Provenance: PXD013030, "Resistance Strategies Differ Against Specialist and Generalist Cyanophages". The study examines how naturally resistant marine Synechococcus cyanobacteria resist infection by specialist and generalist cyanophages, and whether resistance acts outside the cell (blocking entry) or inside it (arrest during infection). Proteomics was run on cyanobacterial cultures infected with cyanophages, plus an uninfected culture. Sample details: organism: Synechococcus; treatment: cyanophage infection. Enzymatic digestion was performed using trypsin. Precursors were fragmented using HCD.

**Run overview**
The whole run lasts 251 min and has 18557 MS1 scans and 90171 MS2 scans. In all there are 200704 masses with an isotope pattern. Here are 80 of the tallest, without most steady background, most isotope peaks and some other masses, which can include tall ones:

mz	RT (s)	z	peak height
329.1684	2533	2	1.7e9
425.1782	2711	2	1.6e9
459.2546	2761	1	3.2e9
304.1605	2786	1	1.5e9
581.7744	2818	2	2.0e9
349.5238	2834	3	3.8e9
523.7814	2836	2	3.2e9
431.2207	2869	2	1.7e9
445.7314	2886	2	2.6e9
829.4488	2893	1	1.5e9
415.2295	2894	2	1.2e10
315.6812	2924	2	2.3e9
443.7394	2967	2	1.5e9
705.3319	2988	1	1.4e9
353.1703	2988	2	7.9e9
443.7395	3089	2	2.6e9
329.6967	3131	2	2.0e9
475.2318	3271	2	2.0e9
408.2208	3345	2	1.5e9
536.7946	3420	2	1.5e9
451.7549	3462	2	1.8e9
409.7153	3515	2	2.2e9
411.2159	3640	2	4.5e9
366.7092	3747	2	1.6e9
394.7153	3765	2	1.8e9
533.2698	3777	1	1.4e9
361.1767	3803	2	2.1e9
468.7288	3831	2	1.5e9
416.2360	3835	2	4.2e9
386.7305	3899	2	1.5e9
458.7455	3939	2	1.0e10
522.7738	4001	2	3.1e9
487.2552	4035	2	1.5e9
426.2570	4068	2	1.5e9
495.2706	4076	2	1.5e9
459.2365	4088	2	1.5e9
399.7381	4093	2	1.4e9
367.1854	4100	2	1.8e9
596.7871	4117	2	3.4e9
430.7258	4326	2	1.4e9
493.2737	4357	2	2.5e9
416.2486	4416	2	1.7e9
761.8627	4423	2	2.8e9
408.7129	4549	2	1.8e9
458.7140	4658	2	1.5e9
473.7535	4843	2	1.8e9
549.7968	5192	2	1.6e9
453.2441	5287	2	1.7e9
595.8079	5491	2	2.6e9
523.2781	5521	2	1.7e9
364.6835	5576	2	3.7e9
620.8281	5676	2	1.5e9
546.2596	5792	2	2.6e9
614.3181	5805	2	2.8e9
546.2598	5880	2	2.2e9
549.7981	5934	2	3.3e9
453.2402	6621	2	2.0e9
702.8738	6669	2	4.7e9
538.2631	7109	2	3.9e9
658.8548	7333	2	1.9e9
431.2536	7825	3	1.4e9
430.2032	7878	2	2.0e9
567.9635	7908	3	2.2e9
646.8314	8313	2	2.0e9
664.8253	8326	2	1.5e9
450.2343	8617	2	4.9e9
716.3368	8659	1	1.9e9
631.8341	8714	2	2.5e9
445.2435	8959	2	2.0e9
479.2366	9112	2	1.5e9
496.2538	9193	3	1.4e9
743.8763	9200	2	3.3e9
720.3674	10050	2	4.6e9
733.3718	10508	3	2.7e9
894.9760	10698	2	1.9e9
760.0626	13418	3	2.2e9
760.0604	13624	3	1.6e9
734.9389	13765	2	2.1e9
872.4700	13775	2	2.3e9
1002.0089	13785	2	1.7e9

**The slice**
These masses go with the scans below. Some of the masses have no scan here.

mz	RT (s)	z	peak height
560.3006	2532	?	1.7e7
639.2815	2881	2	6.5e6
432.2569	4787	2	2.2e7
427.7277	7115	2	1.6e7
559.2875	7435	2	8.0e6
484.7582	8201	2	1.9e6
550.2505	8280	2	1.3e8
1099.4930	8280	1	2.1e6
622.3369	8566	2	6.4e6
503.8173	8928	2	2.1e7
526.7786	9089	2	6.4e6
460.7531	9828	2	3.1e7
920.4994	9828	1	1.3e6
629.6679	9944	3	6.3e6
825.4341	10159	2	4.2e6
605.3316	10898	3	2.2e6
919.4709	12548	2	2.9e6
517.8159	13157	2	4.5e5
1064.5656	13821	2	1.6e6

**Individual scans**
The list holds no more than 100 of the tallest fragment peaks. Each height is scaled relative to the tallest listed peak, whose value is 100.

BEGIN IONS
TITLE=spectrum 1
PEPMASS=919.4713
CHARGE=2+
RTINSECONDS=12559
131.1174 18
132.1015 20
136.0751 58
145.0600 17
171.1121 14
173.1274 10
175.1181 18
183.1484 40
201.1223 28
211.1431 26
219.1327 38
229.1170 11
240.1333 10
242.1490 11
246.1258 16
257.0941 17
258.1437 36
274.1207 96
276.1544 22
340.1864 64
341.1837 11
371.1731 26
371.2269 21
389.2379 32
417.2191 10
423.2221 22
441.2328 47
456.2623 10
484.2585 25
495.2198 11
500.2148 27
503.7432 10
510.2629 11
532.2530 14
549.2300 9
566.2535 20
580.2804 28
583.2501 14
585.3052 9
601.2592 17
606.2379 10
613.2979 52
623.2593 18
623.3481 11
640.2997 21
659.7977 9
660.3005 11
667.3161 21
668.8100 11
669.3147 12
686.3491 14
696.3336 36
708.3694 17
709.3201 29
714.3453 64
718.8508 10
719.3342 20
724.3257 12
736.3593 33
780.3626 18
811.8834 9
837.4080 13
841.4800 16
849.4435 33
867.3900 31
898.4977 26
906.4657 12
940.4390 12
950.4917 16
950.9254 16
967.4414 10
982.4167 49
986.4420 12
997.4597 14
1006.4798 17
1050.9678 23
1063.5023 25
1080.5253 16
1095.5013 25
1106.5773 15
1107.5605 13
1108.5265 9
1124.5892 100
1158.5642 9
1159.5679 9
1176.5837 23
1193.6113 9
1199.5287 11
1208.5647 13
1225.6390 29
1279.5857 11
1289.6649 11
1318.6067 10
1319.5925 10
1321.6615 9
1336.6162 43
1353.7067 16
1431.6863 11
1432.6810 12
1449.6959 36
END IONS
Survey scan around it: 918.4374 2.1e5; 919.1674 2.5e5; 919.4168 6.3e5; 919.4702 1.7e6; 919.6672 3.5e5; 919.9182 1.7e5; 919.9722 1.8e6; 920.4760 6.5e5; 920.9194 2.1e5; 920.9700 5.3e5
Best hit: IC[+57.0215]PIETPEGPNAGLIGSL
Probability: 99%
Not ruled out: none close
Annotation: 132.1015 is y1, 145.0600 is int(GS), 171.1121 is int(GL), 183.1484 is int(PI-CO), 201.1223 is y2-H2O, 211.1431 is int(PI), 219.1327 is y2, 242.1490 is int(AGL), 246.1258 is a2, 258.1437 is y3-H2O, 274.1207 is b2, 276.1544 is y3, 340.1864 is int(PIE), 371.1731 is b3, 371.2269 is y4-H2O, 389.2379 is y4, 441.2328 is int(PIET), 456.2623 is a4, 484.2585 is b4, 495.2198 is int(PEGPN), 500.2148 is int(C[+57.0215]PIE), 566.2535 is int(PEGPNA), 585.3052 is a5, 613.2979 is b5, 686.3491 is a6, 696.3336 is b6-H2O, 714.3453 is b6, 841.4800 is y9, 898.4977 is y10, 940.4390 is b8, 997.4597 is b9, 1106.5773 is y12-H2O, 1107.5605 is y12-NH3, 1124.5892 is y12, 1208.5647 is b11, 1225.6390 is y13, 1279.5857 is b12, 1318.6067 is b13-H2O, 1319.5925 is b13-NH3, 1336.6162 is b13, 1431.6863 is b14-H2O, 1432.6810 is b14-NH3, 1449.6959 is b14

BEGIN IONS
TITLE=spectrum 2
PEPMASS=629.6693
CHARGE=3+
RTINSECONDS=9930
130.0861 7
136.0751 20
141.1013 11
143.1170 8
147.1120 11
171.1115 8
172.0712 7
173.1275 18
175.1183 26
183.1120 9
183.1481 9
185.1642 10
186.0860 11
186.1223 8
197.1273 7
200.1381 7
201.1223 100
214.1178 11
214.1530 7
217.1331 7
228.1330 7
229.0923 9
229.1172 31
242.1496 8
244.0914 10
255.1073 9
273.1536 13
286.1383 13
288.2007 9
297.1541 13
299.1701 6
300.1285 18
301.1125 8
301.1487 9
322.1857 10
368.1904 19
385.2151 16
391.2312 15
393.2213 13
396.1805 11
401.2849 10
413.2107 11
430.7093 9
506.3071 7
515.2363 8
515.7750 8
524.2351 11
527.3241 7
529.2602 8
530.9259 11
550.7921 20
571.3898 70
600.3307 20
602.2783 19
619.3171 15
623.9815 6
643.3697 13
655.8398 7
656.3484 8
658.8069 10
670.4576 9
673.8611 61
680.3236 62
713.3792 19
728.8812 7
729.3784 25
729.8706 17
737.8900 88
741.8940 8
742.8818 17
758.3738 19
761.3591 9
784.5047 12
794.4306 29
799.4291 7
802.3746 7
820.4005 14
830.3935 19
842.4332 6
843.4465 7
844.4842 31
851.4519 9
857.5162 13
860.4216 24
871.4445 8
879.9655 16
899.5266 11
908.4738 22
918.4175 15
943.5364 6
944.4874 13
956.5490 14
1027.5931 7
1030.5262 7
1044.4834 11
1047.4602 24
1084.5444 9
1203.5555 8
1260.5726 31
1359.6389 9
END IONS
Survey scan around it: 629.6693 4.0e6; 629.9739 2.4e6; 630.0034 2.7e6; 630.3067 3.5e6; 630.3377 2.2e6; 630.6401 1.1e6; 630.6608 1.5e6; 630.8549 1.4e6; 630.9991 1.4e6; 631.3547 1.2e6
Best hit: K[+57.0215]LLDEGM[+15.9949]AGDNVGLLLR
Probability: 65%
Not ruled out: [+57.0215]-KLLDEGM[+15.9949]AGDNVGLLLR (25%)
The fragments leave the site open.
Annotation (best match): 141.1013 is b2-H2O++, 175.1183 is y1, 288.2007 is y2, 401.2849 is y3, 430.7093 is b7++, 527.3241 is b4, 571.3898 is y5, 656.3484 is b5, 658.8069 is b12++, 670.4576 is y6, 713.3792 is b6, 784.5047 is y7, 842.4332 is y16-H2O++, 851.4519 is y16++, 860.4216 is b7, 899.5266 is y8, 956.5490 is y9, 1027.5931 is y10

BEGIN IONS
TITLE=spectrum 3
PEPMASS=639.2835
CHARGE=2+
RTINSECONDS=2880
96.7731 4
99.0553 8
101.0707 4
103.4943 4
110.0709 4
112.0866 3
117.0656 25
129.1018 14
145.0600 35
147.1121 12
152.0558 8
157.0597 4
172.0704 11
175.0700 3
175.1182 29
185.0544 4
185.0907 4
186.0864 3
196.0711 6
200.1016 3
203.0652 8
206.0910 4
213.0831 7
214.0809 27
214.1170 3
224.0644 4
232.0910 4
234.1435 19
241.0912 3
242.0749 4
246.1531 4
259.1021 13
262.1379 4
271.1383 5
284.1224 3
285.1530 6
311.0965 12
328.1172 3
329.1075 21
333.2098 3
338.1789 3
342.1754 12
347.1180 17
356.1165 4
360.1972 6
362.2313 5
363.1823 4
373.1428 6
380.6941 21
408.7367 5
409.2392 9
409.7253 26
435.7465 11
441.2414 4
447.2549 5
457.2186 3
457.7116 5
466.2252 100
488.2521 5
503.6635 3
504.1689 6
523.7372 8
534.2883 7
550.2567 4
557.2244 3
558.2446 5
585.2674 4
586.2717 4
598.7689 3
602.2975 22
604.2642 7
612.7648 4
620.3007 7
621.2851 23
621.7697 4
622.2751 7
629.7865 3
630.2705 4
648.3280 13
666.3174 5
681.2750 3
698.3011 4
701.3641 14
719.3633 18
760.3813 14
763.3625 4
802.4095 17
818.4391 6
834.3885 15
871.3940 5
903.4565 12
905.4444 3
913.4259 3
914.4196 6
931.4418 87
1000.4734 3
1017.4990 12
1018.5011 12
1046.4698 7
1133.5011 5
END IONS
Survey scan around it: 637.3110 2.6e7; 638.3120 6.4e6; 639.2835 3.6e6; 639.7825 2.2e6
Best hit: GSSDPDANSNVSK
Probability: 99%
Not ruled out: none close
Annotation: 117.0656 is a2, 129.1018 is y1-H2O, 145.0600 is b2, 147.1121 is y1, 157.0597 is int(SS-H2O), 175.0700 is int(SS), 185.0544 is int(SD-H2O), 186.0864 is int(AN), 203.0652 is int(SD), 214.0809 is b3-H2O, 214.1170 is int(NV), 232.0910 is b3, 234.1435 is y2, 284.1224 is int(PDA), 329.1075 is b4-H2O, 333.2098 is y3, 347.1180 is b4, 447.2549 is y4, 457.2186 is y9-H2O++, 457.7116 is y9-NH3++, 466.2252 is y9++, 523.7372 is y10++, 534.2883 is y5, 558.2446 is y11-H2O++, 630.2705 is p-H2O++, 648.3280 is y6, 719.3633 is y7, 834.3885 is y8, 913.4259 is y9-H2O, 914.4196 is y9-NH3, 931.4418 is y9, 1046.4698 is y10, 1133.5011 is y11

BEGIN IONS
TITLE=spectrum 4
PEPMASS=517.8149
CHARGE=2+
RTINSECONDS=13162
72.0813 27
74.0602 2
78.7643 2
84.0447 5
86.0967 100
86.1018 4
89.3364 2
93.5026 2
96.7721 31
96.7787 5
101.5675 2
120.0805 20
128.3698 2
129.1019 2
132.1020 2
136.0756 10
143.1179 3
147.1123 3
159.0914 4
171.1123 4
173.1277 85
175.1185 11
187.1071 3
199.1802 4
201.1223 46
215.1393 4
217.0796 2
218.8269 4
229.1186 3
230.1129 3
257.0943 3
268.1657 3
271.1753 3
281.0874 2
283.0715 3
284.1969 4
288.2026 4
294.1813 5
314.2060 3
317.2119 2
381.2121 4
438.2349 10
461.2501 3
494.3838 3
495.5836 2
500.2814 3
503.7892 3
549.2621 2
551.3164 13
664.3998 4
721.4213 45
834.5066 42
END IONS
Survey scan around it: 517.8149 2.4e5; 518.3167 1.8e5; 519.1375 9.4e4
Best hit: SLLGIIGSFK
Probability: 99%
Not ruled out: none close
Annotation: 86.0967 is imm(L/I), 120.0805 is imm(F), 129.1019 is y1-H2O, 143.1179 is int(LG-CO), 147.1123 is y1, 171.1123 is int(LG), 173.1277 is a2, 201.1223 is b2, 284.1969 is int(LLG), 294.1813 is y2, 314.2060 is b3, 381.2121 is y3, 438.2349 is y4, 551.3164 is y5, 664.3998 is y6, 721.4213 is y7, 834.5066 is y8

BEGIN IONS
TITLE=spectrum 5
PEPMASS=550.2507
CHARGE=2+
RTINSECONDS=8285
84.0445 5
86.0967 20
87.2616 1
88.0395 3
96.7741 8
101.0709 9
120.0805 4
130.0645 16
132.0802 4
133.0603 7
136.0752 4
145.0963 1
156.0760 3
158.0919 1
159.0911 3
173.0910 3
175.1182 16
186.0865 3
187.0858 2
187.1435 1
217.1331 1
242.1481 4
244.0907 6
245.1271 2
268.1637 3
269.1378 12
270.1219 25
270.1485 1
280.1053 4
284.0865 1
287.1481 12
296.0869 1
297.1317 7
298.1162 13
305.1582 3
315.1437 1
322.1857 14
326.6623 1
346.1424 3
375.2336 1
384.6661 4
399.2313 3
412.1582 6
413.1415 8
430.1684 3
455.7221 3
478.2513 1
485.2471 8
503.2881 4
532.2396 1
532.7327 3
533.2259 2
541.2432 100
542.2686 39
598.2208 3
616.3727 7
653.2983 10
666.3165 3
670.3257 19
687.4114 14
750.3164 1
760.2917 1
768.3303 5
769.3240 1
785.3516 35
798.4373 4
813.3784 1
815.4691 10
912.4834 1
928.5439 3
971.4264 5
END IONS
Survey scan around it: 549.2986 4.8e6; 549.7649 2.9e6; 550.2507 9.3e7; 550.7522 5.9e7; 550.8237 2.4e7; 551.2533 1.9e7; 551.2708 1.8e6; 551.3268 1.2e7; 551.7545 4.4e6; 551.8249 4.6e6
Best hit: QWDQGYFR
Probability: 99%
Not ruled out: none close
Annotation: 84.0445 is imm(Q-NH3), 88.0395 is imm(D), 101.0709 is a1, 120.0805 is imm(F), 136.0752 is imm(Y), 158.0919 is y1-NH3, 159.0911 is imm(W), 175.1182 is y1, 186.0865 is int(QG), 244.0907 is int(DQ), 287.1481 is a2, 297.1317 is b2-H2O, 298.1162 is b2-NH3, 305.1582 is y2-NH3, 315.1437 is b2, 322.1857 is y2, 384.6661 is y6-NH3++, 412.1582 is b3-H2O, 413.1415 is b3-NH3, 430.1684 is b3, 485.2471 is y3, 541.2432 is p-H2O++, 542.2686 is y4, 598.2208 is b5-NH3, 653.2983 is y5-NH3, 670.3257 is y5, 760.2917 is b6-H2O, 768.3303 is y6-NH3, 785.3516 is y6, 971.4264 is y7

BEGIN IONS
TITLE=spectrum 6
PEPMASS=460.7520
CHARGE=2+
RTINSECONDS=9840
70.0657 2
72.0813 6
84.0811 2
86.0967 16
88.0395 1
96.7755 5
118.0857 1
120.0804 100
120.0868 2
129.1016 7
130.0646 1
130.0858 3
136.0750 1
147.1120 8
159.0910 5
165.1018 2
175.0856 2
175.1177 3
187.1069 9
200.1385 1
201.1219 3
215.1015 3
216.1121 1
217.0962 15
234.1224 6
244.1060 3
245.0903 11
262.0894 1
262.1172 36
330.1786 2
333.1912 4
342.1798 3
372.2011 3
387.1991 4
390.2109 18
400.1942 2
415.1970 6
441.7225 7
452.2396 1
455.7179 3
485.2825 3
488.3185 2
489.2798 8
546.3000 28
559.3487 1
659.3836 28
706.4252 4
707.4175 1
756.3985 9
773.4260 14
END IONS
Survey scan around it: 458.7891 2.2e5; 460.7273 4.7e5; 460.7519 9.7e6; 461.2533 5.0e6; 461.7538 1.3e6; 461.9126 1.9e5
Best hit: FNLGVGWK
Probability: 99%
Not ruled out: none close
Annotation: 72.0813 is imm(V), 84.0811 is imm(K-NH3), 86.0967 is imm(L/I), 120.0804 is imm(F), 129.1016 is y1-H2O, 130.0858 is y1-NH3, 147.1120 is y1, 159.0910 is imm(W), 234.1224 is a2, 244.1060 is b2-H2O, 245.0903 is b2-NH3, 262.1172 is b2, 333.1912 is y2, 372.2011 is y3-H2O, 390.2109 is y3, 400.1942 is int(GVGW), 415.1970 is b4-NH3, 452.2396 is p-NH3++, 489.2798 is y4, 546.3000 is y5, 659.3836 is y6, 756.3985 is y7-NH3, 773.4260 is y7

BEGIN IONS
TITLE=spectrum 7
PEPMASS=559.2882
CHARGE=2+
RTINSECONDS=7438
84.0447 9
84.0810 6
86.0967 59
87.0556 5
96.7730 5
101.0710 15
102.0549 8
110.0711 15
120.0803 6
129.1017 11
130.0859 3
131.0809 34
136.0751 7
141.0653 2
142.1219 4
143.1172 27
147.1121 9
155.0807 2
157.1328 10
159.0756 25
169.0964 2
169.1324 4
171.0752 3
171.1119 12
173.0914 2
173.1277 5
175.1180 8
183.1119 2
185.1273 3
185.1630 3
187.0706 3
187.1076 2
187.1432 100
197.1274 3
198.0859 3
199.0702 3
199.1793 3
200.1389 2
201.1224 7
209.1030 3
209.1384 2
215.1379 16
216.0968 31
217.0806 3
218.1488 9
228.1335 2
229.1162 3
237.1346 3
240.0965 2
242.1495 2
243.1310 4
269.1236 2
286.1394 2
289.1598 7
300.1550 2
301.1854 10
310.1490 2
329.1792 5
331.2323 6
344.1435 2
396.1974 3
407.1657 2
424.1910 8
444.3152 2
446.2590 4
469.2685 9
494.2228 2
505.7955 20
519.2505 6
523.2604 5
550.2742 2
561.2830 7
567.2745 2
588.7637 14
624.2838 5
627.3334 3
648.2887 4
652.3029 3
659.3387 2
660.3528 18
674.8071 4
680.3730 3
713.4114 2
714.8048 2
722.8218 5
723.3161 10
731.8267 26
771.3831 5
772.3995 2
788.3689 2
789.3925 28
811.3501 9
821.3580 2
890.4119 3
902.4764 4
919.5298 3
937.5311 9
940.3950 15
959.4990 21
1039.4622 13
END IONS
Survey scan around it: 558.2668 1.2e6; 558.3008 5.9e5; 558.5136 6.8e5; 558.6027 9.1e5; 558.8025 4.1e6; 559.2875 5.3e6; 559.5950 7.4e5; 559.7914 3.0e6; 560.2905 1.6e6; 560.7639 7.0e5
Best hit: SAGLEVDDIAK
Probability: 85%
Not ruled out: SAGLEVDDLAK (10%)
The sequence fits with Ile and with Leu.
Annotation (best match): 84.0447 is imm(E-H2O), 84.0810 is imm(K-NH3), 86.0967 is imm(L/I), 102.0549 is imm(E), 129.1017 is y1-H2O, 130.0859 is y1-NH3, 131.0809 is a2, 141.0653 is b2-H2O, 147.1121 is y1, 159.0756 is b2, 198.0859 is b3-H2O, 200.1389 is y2-H2O, 201.1224 is y2-NH3, 216.0968 is b3, 218.1488 is y2, 242.1495 is int(AGL), 300.1550 is int(GLE), 301.1854 is a4, 329.1792 is b4, 331.2323 is y3, 344.1435 is int(EVD), 446.2590 is y4, 561.2830 is y5, 660.3528 is y6, 771.3831 is y7-H2O, 789.3925 is y7, 902.4764 is y8, 959.4990 is y9

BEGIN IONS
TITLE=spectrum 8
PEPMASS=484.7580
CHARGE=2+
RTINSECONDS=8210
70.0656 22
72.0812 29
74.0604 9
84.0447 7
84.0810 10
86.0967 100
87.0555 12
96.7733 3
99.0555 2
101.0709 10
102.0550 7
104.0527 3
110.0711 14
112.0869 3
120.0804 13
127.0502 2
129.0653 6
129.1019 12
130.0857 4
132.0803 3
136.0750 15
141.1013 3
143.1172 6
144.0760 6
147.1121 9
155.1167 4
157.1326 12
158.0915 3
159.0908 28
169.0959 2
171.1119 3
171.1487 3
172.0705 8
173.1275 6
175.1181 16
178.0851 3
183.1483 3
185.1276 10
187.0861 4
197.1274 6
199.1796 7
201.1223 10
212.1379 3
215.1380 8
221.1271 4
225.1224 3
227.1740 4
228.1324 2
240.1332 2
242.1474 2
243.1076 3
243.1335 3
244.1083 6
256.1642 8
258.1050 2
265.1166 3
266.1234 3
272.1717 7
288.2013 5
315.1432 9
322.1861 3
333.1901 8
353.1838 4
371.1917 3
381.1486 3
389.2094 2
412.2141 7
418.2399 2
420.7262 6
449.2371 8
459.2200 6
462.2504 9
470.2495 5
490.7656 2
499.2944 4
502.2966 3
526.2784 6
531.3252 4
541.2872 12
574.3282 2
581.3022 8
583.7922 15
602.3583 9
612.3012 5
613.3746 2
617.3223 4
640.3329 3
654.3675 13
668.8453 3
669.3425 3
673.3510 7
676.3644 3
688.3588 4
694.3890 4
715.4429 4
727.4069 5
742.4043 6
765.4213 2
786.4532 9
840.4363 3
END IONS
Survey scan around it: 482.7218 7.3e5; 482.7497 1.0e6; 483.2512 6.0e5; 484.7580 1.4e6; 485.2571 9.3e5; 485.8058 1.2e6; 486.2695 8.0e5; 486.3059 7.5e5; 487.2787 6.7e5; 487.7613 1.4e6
Best hit: AGWLAHWK
Probability: 98%
Not ruled out: none close
Annotation: 84.0810 is imm(K-NH3), 86.0967 is imm(L/I), 101.0709 is a2, 110.0711 is imm(H), 129.0653 is b2, 129.1019 is y1-H2O, 130.0857 is y1-NH3, 147.1121 is y1, 159.0908 is imm(W), 315.1432 is b3, 322.1861 is int(LAH), 333.1901 is y2, 412.2141 is y6-NH3++, 420.7262 is y6++, 449.2371 is y7++, 470.2495 is y3, 541.2872 is y4, 654.3675 is y5

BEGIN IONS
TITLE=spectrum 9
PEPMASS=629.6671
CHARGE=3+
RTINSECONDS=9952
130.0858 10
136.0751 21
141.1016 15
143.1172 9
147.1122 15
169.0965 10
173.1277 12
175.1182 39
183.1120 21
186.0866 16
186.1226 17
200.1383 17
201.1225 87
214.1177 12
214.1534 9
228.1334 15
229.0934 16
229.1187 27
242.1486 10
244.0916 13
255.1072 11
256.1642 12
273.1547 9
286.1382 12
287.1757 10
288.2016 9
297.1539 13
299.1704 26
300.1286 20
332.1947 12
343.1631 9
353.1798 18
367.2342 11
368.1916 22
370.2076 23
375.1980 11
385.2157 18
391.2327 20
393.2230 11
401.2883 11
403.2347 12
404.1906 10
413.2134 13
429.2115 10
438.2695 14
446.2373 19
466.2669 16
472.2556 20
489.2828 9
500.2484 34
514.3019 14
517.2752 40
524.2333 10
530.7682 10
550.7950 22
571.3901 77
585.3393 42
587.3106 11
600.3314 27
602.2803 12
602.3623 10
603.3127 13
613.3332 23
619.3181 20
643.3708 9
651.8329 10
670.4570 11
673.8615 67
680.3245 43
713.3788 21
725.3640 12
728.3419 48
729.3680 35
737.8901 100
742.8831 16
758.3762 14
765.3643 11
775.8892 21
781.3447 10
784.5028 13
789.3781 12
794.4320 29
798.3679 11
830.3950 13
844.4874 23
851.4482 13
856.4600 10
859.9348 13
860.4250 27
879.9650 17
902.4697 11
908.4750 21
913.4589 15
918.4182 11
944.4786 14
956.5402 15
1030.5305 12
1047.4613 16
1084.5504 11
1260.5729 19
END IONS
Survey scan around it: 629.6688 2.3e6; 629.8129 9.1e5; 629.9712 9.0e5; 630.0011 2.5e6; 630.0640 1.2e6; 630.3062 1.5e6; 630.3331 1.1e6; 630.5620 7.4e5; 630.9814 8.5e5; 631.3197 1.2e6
Best hit: K[+57.0215]LLDEGM[+15.9949]AGDNVGLLLR
Probability: 70%
Not ruled out: [+57.0215]-KLLDEGM[+15.9949]AGDNVGLLLR (20%)
The fragments leave the site open.
Annotation (best match): 141.1016 is b2-H2O++, 175.1182 is y1, 288.2016 is y2, 401.2883 is y3, 514.3019 is y10++, 571.3901 is y5, 670.4570 is y6, 713.3788 is b6, 784.5028 is y7, 851.4482 is y16++, 860.4250 is b7, 956.5402 is y9

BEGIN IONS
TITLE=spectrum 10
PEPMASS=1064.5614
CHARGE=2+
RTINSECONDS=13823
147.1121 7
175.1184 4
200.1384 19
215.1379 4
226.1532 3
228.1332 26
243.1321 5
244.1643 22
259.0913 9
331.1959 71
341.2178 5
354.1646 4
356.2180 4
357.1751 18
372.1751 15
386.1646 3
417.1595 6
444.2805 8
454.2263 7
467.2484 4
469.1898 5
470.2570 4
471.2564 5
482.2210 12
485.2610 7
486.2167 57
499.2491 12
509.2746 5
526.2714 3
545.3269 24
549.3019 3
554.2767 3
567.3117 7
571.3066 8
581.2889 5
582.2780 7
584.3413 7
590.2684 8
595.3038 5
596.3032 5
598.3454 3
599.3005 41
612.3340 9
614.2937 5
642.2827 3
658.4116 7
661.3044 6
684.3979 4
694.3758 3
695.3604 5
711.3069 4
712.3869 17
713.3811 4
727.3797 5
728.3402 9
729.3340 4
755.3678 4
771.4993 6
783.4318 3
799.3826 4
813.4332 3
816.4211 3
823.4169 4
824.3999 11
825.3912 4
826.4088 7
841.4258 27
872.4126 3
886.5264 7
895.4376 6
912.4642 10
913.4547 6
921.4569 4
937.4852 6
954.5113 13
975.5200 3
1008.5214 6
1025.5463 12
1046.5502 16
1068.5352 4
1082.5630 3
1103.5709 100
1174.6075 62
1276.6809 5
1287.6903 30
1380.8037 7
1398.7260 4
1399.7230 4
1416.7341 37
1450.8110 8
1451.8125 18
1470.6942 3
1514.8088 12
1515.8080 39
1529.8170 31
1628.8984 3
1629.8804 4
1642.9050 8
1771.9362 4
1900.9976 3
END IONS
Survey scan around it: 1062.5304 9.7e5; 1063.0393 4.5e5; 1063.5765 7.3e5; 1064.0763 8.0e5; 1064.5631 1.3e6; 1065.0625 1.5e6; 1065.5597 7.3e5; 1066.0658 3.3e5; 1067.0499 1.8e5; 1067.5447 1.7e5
Best hit: not identified

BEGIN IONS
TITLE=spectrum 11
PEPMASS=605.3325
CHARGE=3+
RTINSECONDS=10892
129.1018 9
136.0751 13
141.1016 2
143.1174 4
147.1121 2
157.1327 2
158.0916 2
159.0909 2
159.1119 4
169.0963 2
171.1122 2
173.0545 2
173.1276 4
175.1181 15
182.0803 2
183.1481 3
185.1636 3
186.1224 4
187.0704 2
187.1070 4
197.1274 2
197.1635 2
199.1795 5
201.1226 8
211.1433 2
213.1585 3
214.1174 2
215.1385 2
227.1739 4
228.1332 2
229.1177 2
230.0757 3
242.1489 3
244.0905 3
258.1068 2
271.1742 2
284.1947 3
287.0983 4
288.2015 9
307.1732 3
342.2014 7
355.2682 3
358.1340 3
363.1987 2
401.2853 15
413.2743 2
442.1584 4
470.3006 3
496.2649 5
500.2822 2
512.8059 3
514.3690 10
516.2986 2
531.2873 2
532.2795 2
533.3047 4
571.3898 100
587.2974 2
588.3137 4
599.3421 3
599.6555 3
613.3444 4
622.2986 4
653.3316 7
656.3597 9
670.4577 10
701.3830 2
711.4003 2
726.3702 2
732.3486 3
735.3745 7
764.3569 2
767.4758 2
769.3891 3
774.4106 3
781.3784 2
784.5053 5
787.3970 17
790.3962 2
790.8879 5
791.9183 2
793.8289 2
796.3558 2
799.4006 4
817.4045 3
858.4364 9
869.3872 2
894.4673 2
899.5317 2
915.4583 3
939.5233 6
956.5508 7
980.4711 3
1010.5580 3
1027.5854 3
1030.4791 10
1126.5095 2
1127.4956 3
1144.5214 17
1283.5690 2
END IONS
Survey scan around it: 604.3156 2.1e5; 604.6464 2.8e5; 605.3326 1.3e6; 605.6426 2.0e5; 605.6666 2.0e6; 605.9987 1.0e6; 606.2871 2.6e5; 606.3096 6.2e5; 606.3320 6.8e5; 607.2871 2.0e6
Best hit: KLLDEGMAGDNVGLLLR
Probability: 99%
Not ruled out: none close
Annotation: 143.1174 is int(GL-CO), 158.0916 is y1-NH3, 171.1122 is int(GL), 173.0545 is int(GD), 175.1181 is y1, 186.1224 is int(NV-CO), 187.0704 is int(EG), 199.1795 is int(LL-CO), 201.1226 is int(LD-CO), 214.1174 is int(NV), 227.1739 is int(LL), 229.1177 is int(LD), 230.0757 is int(DN), 244.0905 is int(AGD), 271.1742 is y2-NH3, 284.1947 is int(GLL), 287.0983 is int(GDN), 288.2015 is y2, 342.2014 is int(LLD), 355.2682 is b3, 358.1340 is int(AGDN), 401.2853 is y3, 470.3006 is b4, 514.3690 is y4, 571.3898 is y5, 599.3421 is b5, 599.6555 is p-NH3+++, 622.2986 is b12++, 656.3597 is b6, 670.4577 is y6, 767.4758 is y7-NH3, 769.3891 is b7-H2O, 784.5053 is y7, 787.3970 is b7, 858.4364 is b8, 899.5317 is y8, 915.4583 is b9, 939.5233 is y9-NH3, 956.5508 is y9, 1010.5580 is y10-NH3, 1027.5854 is y10, 1030.4791 is b10, 1126.5095 is b11-H2O, 1127.4956 is b11-NH3, 1144.5214 is b11

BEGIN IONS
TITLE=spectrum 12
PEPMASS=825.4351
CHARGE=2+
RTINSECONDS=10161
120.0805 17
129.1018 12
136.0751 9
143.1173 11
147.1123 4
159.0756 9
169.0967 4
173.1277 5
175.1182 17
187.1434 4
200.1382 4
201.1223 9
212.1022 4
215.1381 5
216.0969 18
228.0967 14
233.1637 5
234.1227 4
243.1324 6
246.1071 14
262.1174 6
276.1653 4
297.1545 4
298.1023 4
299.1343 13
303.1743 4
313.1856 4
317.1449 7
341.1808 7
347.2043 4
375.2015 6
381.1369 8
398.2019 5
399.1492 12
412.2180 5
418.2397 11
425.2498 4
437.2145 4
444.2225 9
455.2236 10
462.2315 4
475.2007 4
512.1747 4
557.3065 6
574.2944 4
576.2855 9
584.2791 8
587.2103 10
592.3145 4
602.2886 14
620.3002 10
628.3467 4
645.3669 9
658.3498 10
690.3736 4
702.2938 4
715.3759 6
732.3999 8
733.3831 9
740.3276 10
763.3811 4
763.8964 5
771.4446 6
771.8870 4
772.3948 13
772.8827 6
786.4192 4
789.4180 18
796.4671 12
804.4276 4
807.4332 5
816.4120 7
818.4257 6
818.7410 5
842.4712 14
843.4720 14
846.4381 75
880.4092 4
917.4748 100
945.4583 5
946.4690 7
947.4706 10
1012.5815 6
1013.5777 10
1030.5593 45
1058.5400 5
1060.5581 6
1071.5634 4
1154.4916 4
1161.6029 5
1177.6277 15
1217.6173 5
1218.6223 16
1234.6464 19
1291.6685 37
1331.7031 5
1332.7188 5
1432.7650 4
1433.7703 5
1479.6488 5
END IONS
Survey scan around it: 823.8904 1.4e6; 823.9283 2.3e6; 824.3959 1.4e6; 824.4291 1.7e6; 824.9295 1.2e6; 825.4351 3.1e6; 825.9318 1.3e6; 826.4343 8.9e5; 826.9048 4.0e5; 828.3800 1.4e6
Best hit: none found

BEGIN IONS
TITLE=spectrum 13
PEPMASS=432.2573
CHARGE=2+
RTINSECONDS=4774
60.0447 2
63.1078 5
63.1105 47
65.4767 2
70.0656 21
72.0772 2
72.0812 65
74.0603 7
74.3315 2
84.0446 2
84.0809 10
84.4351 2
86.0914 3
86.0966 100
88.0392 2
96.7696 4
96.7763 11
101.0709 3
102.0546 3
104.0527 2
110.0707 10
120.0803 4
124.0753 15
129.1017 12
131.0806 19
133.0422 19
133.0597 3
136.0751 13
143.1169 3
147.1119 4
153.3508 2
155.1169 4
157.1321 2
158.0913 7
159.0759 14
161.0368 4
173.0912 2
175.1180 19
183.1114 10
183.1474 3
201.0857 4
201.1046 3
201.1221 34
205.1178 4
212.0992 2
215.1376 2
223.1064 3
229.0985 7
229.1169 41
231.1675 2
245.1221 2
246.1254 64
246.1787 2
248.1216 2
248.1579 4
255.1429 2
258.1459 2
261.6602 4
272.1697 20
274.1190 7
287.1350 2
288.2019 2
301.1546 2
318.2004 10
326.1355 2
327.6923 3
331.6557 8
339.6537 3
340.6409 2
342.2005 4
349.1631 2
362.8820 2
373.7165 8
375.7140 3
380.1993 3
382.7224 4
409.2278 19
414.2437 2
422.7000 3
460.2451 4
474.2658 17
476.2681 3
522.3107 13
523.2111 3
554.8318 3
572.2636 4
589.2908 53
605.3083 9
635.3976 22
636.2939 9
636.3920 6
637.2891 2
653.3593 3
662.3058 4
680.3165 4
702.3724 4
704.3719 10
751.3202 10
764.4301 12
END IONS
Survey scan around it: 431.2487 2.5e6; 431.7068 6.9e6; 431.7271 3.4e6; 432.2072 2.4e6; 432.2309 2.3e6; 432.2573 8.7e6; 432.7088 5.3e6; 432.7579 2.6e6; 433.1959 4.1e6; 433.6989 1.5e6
Best hit: VEILHPR
Probability: 99%
Not ruled out: none close
Annotation: 70.0656 is imm(P), 72.0812 is imm(V), 84.0446 is imm(E-H2O), 86.0966 is imm(L/I), 102.0546 is imm(E), 110.0707 is imm(H), 158.0913 is y1-NH3, 175.1180 is y1, 201.1221 is a2, 229.1169 is b2, 255.1429 is y2-NH3, 261.6602 is y4++, 272.1697 is y2, 318.2004 is y5++, 342.2005 is b3, 373.7165 is y6-H2O++, 382.7224 is y6++, 409.2278 is y3, 522.3107 is y4, 635.3976 is y5, 764.4301 is y6

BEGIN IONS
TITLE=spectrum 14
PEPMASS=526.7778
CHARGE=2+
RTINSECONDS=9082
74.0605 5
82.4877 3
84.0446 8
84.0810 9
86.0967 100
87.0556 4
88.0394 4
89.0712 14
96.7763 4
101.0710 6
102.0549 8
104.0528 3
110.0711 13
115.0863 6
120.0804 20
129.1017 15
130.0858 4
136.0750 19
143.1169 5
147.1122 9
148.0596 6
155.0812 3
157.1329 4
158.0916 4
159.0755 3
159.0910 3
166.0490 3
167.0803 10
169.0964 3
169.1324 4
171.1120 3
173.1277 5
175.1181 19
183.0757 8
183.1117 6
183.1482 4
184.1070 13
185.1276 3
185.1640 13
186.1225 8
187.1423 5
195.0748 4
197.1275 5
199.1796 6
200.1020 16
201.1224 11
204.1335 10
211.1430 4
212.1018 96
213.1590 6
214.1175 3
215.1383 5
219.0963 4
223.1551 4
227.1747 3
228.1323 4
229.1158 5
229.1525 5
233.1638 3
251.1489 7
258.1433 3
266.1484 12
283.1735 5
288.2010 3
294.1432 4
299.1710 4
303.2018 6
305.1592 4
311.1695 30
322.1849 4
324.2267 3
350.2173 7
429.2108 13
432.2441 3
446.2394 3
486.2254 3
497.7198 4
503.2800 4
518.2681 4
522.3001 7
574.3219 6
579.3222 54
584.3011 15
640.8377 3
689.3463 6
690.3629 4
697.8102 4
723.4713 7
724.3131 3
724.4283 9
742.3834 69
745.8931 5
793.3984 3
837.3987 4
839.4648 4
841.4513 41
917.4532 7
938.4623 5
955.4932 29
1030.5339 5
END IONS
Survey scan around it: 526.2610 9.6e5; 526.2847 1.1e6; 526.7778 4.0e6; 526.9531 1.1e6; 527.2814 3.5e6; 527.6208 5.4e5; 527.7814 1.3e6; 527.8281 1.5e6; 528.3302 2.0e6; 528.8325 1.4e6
Best hit: PNVYGSIFR
Probability: 99%
Not ruled out: none close
Annotation: 86.0967 is imm(L/I), 87.0556 is imm(N), 120.0804 is imm(F), 136.0750 is imm(Y), 158.0916 is y1-NH3, 173.1277 is int(SI-CO), 175.1181 is y1, 183.1117 is int(SI-H2O), 184.1070 is a2, 186.1225 is int(NV-CO), 195.0748 is b2-NH3, 201.1224 is int(SI), 212.1018 is b2, 214.1175 is int(NV), 258.1433 is int(GSI), 283.1735 is a3, 294.1432 is b3-NH3, 305.1592 is y2-NH3, 311.1695 is b3, 322.1849 is y2, 518.2681 is p-NH3++, 522.3001 is y4, 579.3222 is y5, 742.3834 is y6, 841.4513 is y7, 938.4623 is y8-NH3, 955.4932 is y8

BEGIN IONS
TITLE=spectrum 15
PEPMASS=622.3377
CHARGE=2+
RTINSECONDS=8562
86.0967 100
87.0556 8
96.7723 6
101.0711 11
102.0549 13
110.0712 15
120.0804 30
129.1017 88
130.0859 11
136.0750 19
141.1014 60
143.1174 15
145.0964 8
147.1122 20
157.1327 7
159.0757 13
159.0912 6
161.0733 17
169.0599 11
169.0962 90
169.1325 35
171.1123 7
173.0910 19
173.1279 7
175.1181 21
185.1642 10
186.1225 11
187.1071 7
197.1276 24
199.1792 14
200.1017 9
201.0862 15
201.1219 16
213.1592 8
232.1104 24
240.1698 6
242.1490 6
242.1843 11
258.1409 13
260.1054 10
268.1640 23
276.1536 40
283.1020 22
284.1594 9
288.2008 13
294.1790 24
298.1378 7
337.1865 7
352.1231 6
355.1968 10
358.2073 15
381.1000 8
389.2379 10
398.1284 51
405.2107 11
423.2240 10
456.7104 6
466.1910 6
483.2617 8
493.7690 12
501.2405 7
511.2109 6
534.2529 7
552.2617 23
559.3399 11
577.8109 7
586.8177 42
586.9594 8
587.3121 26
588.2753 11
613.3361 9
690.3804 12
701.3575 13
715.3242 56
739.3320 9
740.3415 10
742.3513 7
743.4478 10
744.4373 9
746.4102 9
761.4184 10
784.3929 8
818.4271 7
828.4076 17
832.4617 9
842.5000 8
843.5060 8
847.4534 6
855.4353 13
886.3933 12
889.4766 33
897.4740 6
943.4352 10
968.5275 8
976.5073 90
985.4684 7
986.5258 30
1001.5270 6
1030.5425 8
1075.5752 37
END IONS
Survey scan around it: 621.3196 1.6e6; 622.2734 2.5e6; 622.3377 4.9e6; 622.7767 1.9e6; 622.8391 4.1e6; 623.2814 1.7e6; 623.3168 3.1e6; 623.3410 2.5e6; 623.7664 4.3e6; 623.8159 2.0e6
Best hit: APVSGAAMGLIKE
Probability: 99%
Not ruled out: none close
Annotation: 86.0967 is imm(L/I), 102.0549 is imm(E), 141.1014 is a2, 169.0962 is b2, 200.1017 is int(GAA), 240.1698 is a3, 258.1409 is y2-H2O, 260.1054 is int(AMG), 268.1640 is b3, 276.1536 is y2, 284.1594 is int(PVS), 337.1865 is b4-H2O, 355.1968 is b4, 389.2379 is y3, 559.3399 is y5, 577.8109 is y12-H2O++, 586.8177 is y12++, 613.3361 is p-H2O++, 690.3804 is y6, 742.3513 is b9, 761.4184 is y7, 832.4617 is y8, 855.4353 is b10, 889.4766 is y9, 976.5073 is y10, 1075.5752 is y11

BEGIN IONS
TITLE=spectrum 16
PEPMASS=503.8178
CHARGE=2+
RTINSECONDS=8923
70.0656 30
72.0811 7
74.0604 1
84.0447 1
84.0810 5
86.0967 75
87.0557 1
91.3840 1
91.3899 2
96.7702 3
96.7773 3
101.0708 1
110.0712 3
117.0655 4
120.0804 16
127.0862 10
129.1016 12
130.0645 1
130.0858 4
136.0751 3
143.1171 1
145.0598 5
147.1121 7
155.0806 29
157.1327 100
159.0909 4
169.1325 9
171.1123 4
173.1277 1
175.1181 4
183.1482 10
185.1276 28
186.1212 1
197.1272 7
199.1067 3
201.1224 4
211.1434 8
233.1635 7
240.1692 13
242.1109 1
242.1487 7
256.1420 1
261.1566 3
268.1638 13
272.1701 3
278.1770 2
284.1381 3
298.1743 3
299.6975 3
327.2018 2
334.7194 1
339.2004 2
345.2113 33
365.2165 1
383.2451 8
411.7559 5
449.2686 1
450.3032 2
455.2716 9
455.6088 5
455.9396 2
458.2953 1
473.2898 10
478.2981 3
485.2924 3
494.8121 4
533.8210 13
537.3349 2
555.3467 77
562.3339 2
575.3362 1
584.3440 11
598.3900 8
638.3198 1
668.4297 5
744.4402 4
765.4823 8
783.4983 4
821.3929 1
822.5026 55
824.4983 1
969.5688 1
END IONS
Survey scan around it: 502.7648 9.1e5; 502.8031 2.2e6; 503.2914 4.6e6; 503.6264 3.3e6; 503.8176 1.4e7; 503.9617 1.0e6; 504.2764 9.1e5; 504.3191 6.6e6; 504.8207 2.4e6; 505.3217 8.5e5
Best hit: AIGPIPLPTK
Probability: 99%
Not ruled out: none close
Annotation: 70.0656 is imm(P), 74.0604 is imm(T), 84.0810 is imm(K-NH3), 86.0967 is imm(L/I), 127.0862 is int(GP-CO), 129.1016 is y1-H2O, 130.0858 is y1-NH3, 143.1171 is int(IG-CO), 147.1121 is y1, 155.0806 is int(GP), 157.1327 is a2, 171.1123 is int(IG), 183.1482 is int(PI-CO), 185.1276 is b2, 199.1067 is int(PT), 211.1434 is int(PI), 242.1487 is b3, 268.1638 is int(IGP), 278.1770 is y5++, 327.2018 is y3-H2O, 334.7194 is y6++, 339.2004 is b4, 345.2113 is y3, 365.2165 is int(GPIP), 383.2451 is y7++, 411.7559 is y8++, 458.2953 is y4, 494.8121 is p-H2O++, 537.3349 is y5-H2O, 555.3467 is y5, 668.4297 is y6, 765.4823 is y7, 822.5026 is y8

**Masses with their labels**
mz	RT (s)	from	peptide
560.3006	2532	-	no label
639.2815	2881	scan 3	GSSDPDANSNVSK
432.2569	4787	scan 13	VEILHPR
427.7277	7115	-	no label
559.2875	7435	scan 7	SAGLEVDDIAK
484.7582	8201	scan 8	AGWLAHWK
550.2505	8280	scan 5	QWDQGYFR
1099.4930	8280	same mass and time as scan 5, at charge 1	QWDQGYFR
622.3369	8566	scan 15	APVSGAAMGLIKE
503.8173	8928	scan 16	AIGPIPLPTK
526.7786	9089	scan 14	PNVYGSIFR
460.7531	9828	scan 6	FNLGVGWK
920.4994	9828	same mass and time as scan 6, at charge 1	FNLGVGWK
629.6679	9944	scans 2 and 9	K[+57.0215]LLDEGM[+15.9949]AGDNVGLLLR (site uncertain)
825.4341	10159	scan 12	no label
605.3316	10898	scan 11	KLLDEGMAGDNVGLLLR
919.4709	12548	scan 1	IC[+57.0215]PIETPEGPNAGLIGSL
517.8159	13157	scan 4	SLLGIIGSFK
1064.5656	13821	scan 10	no label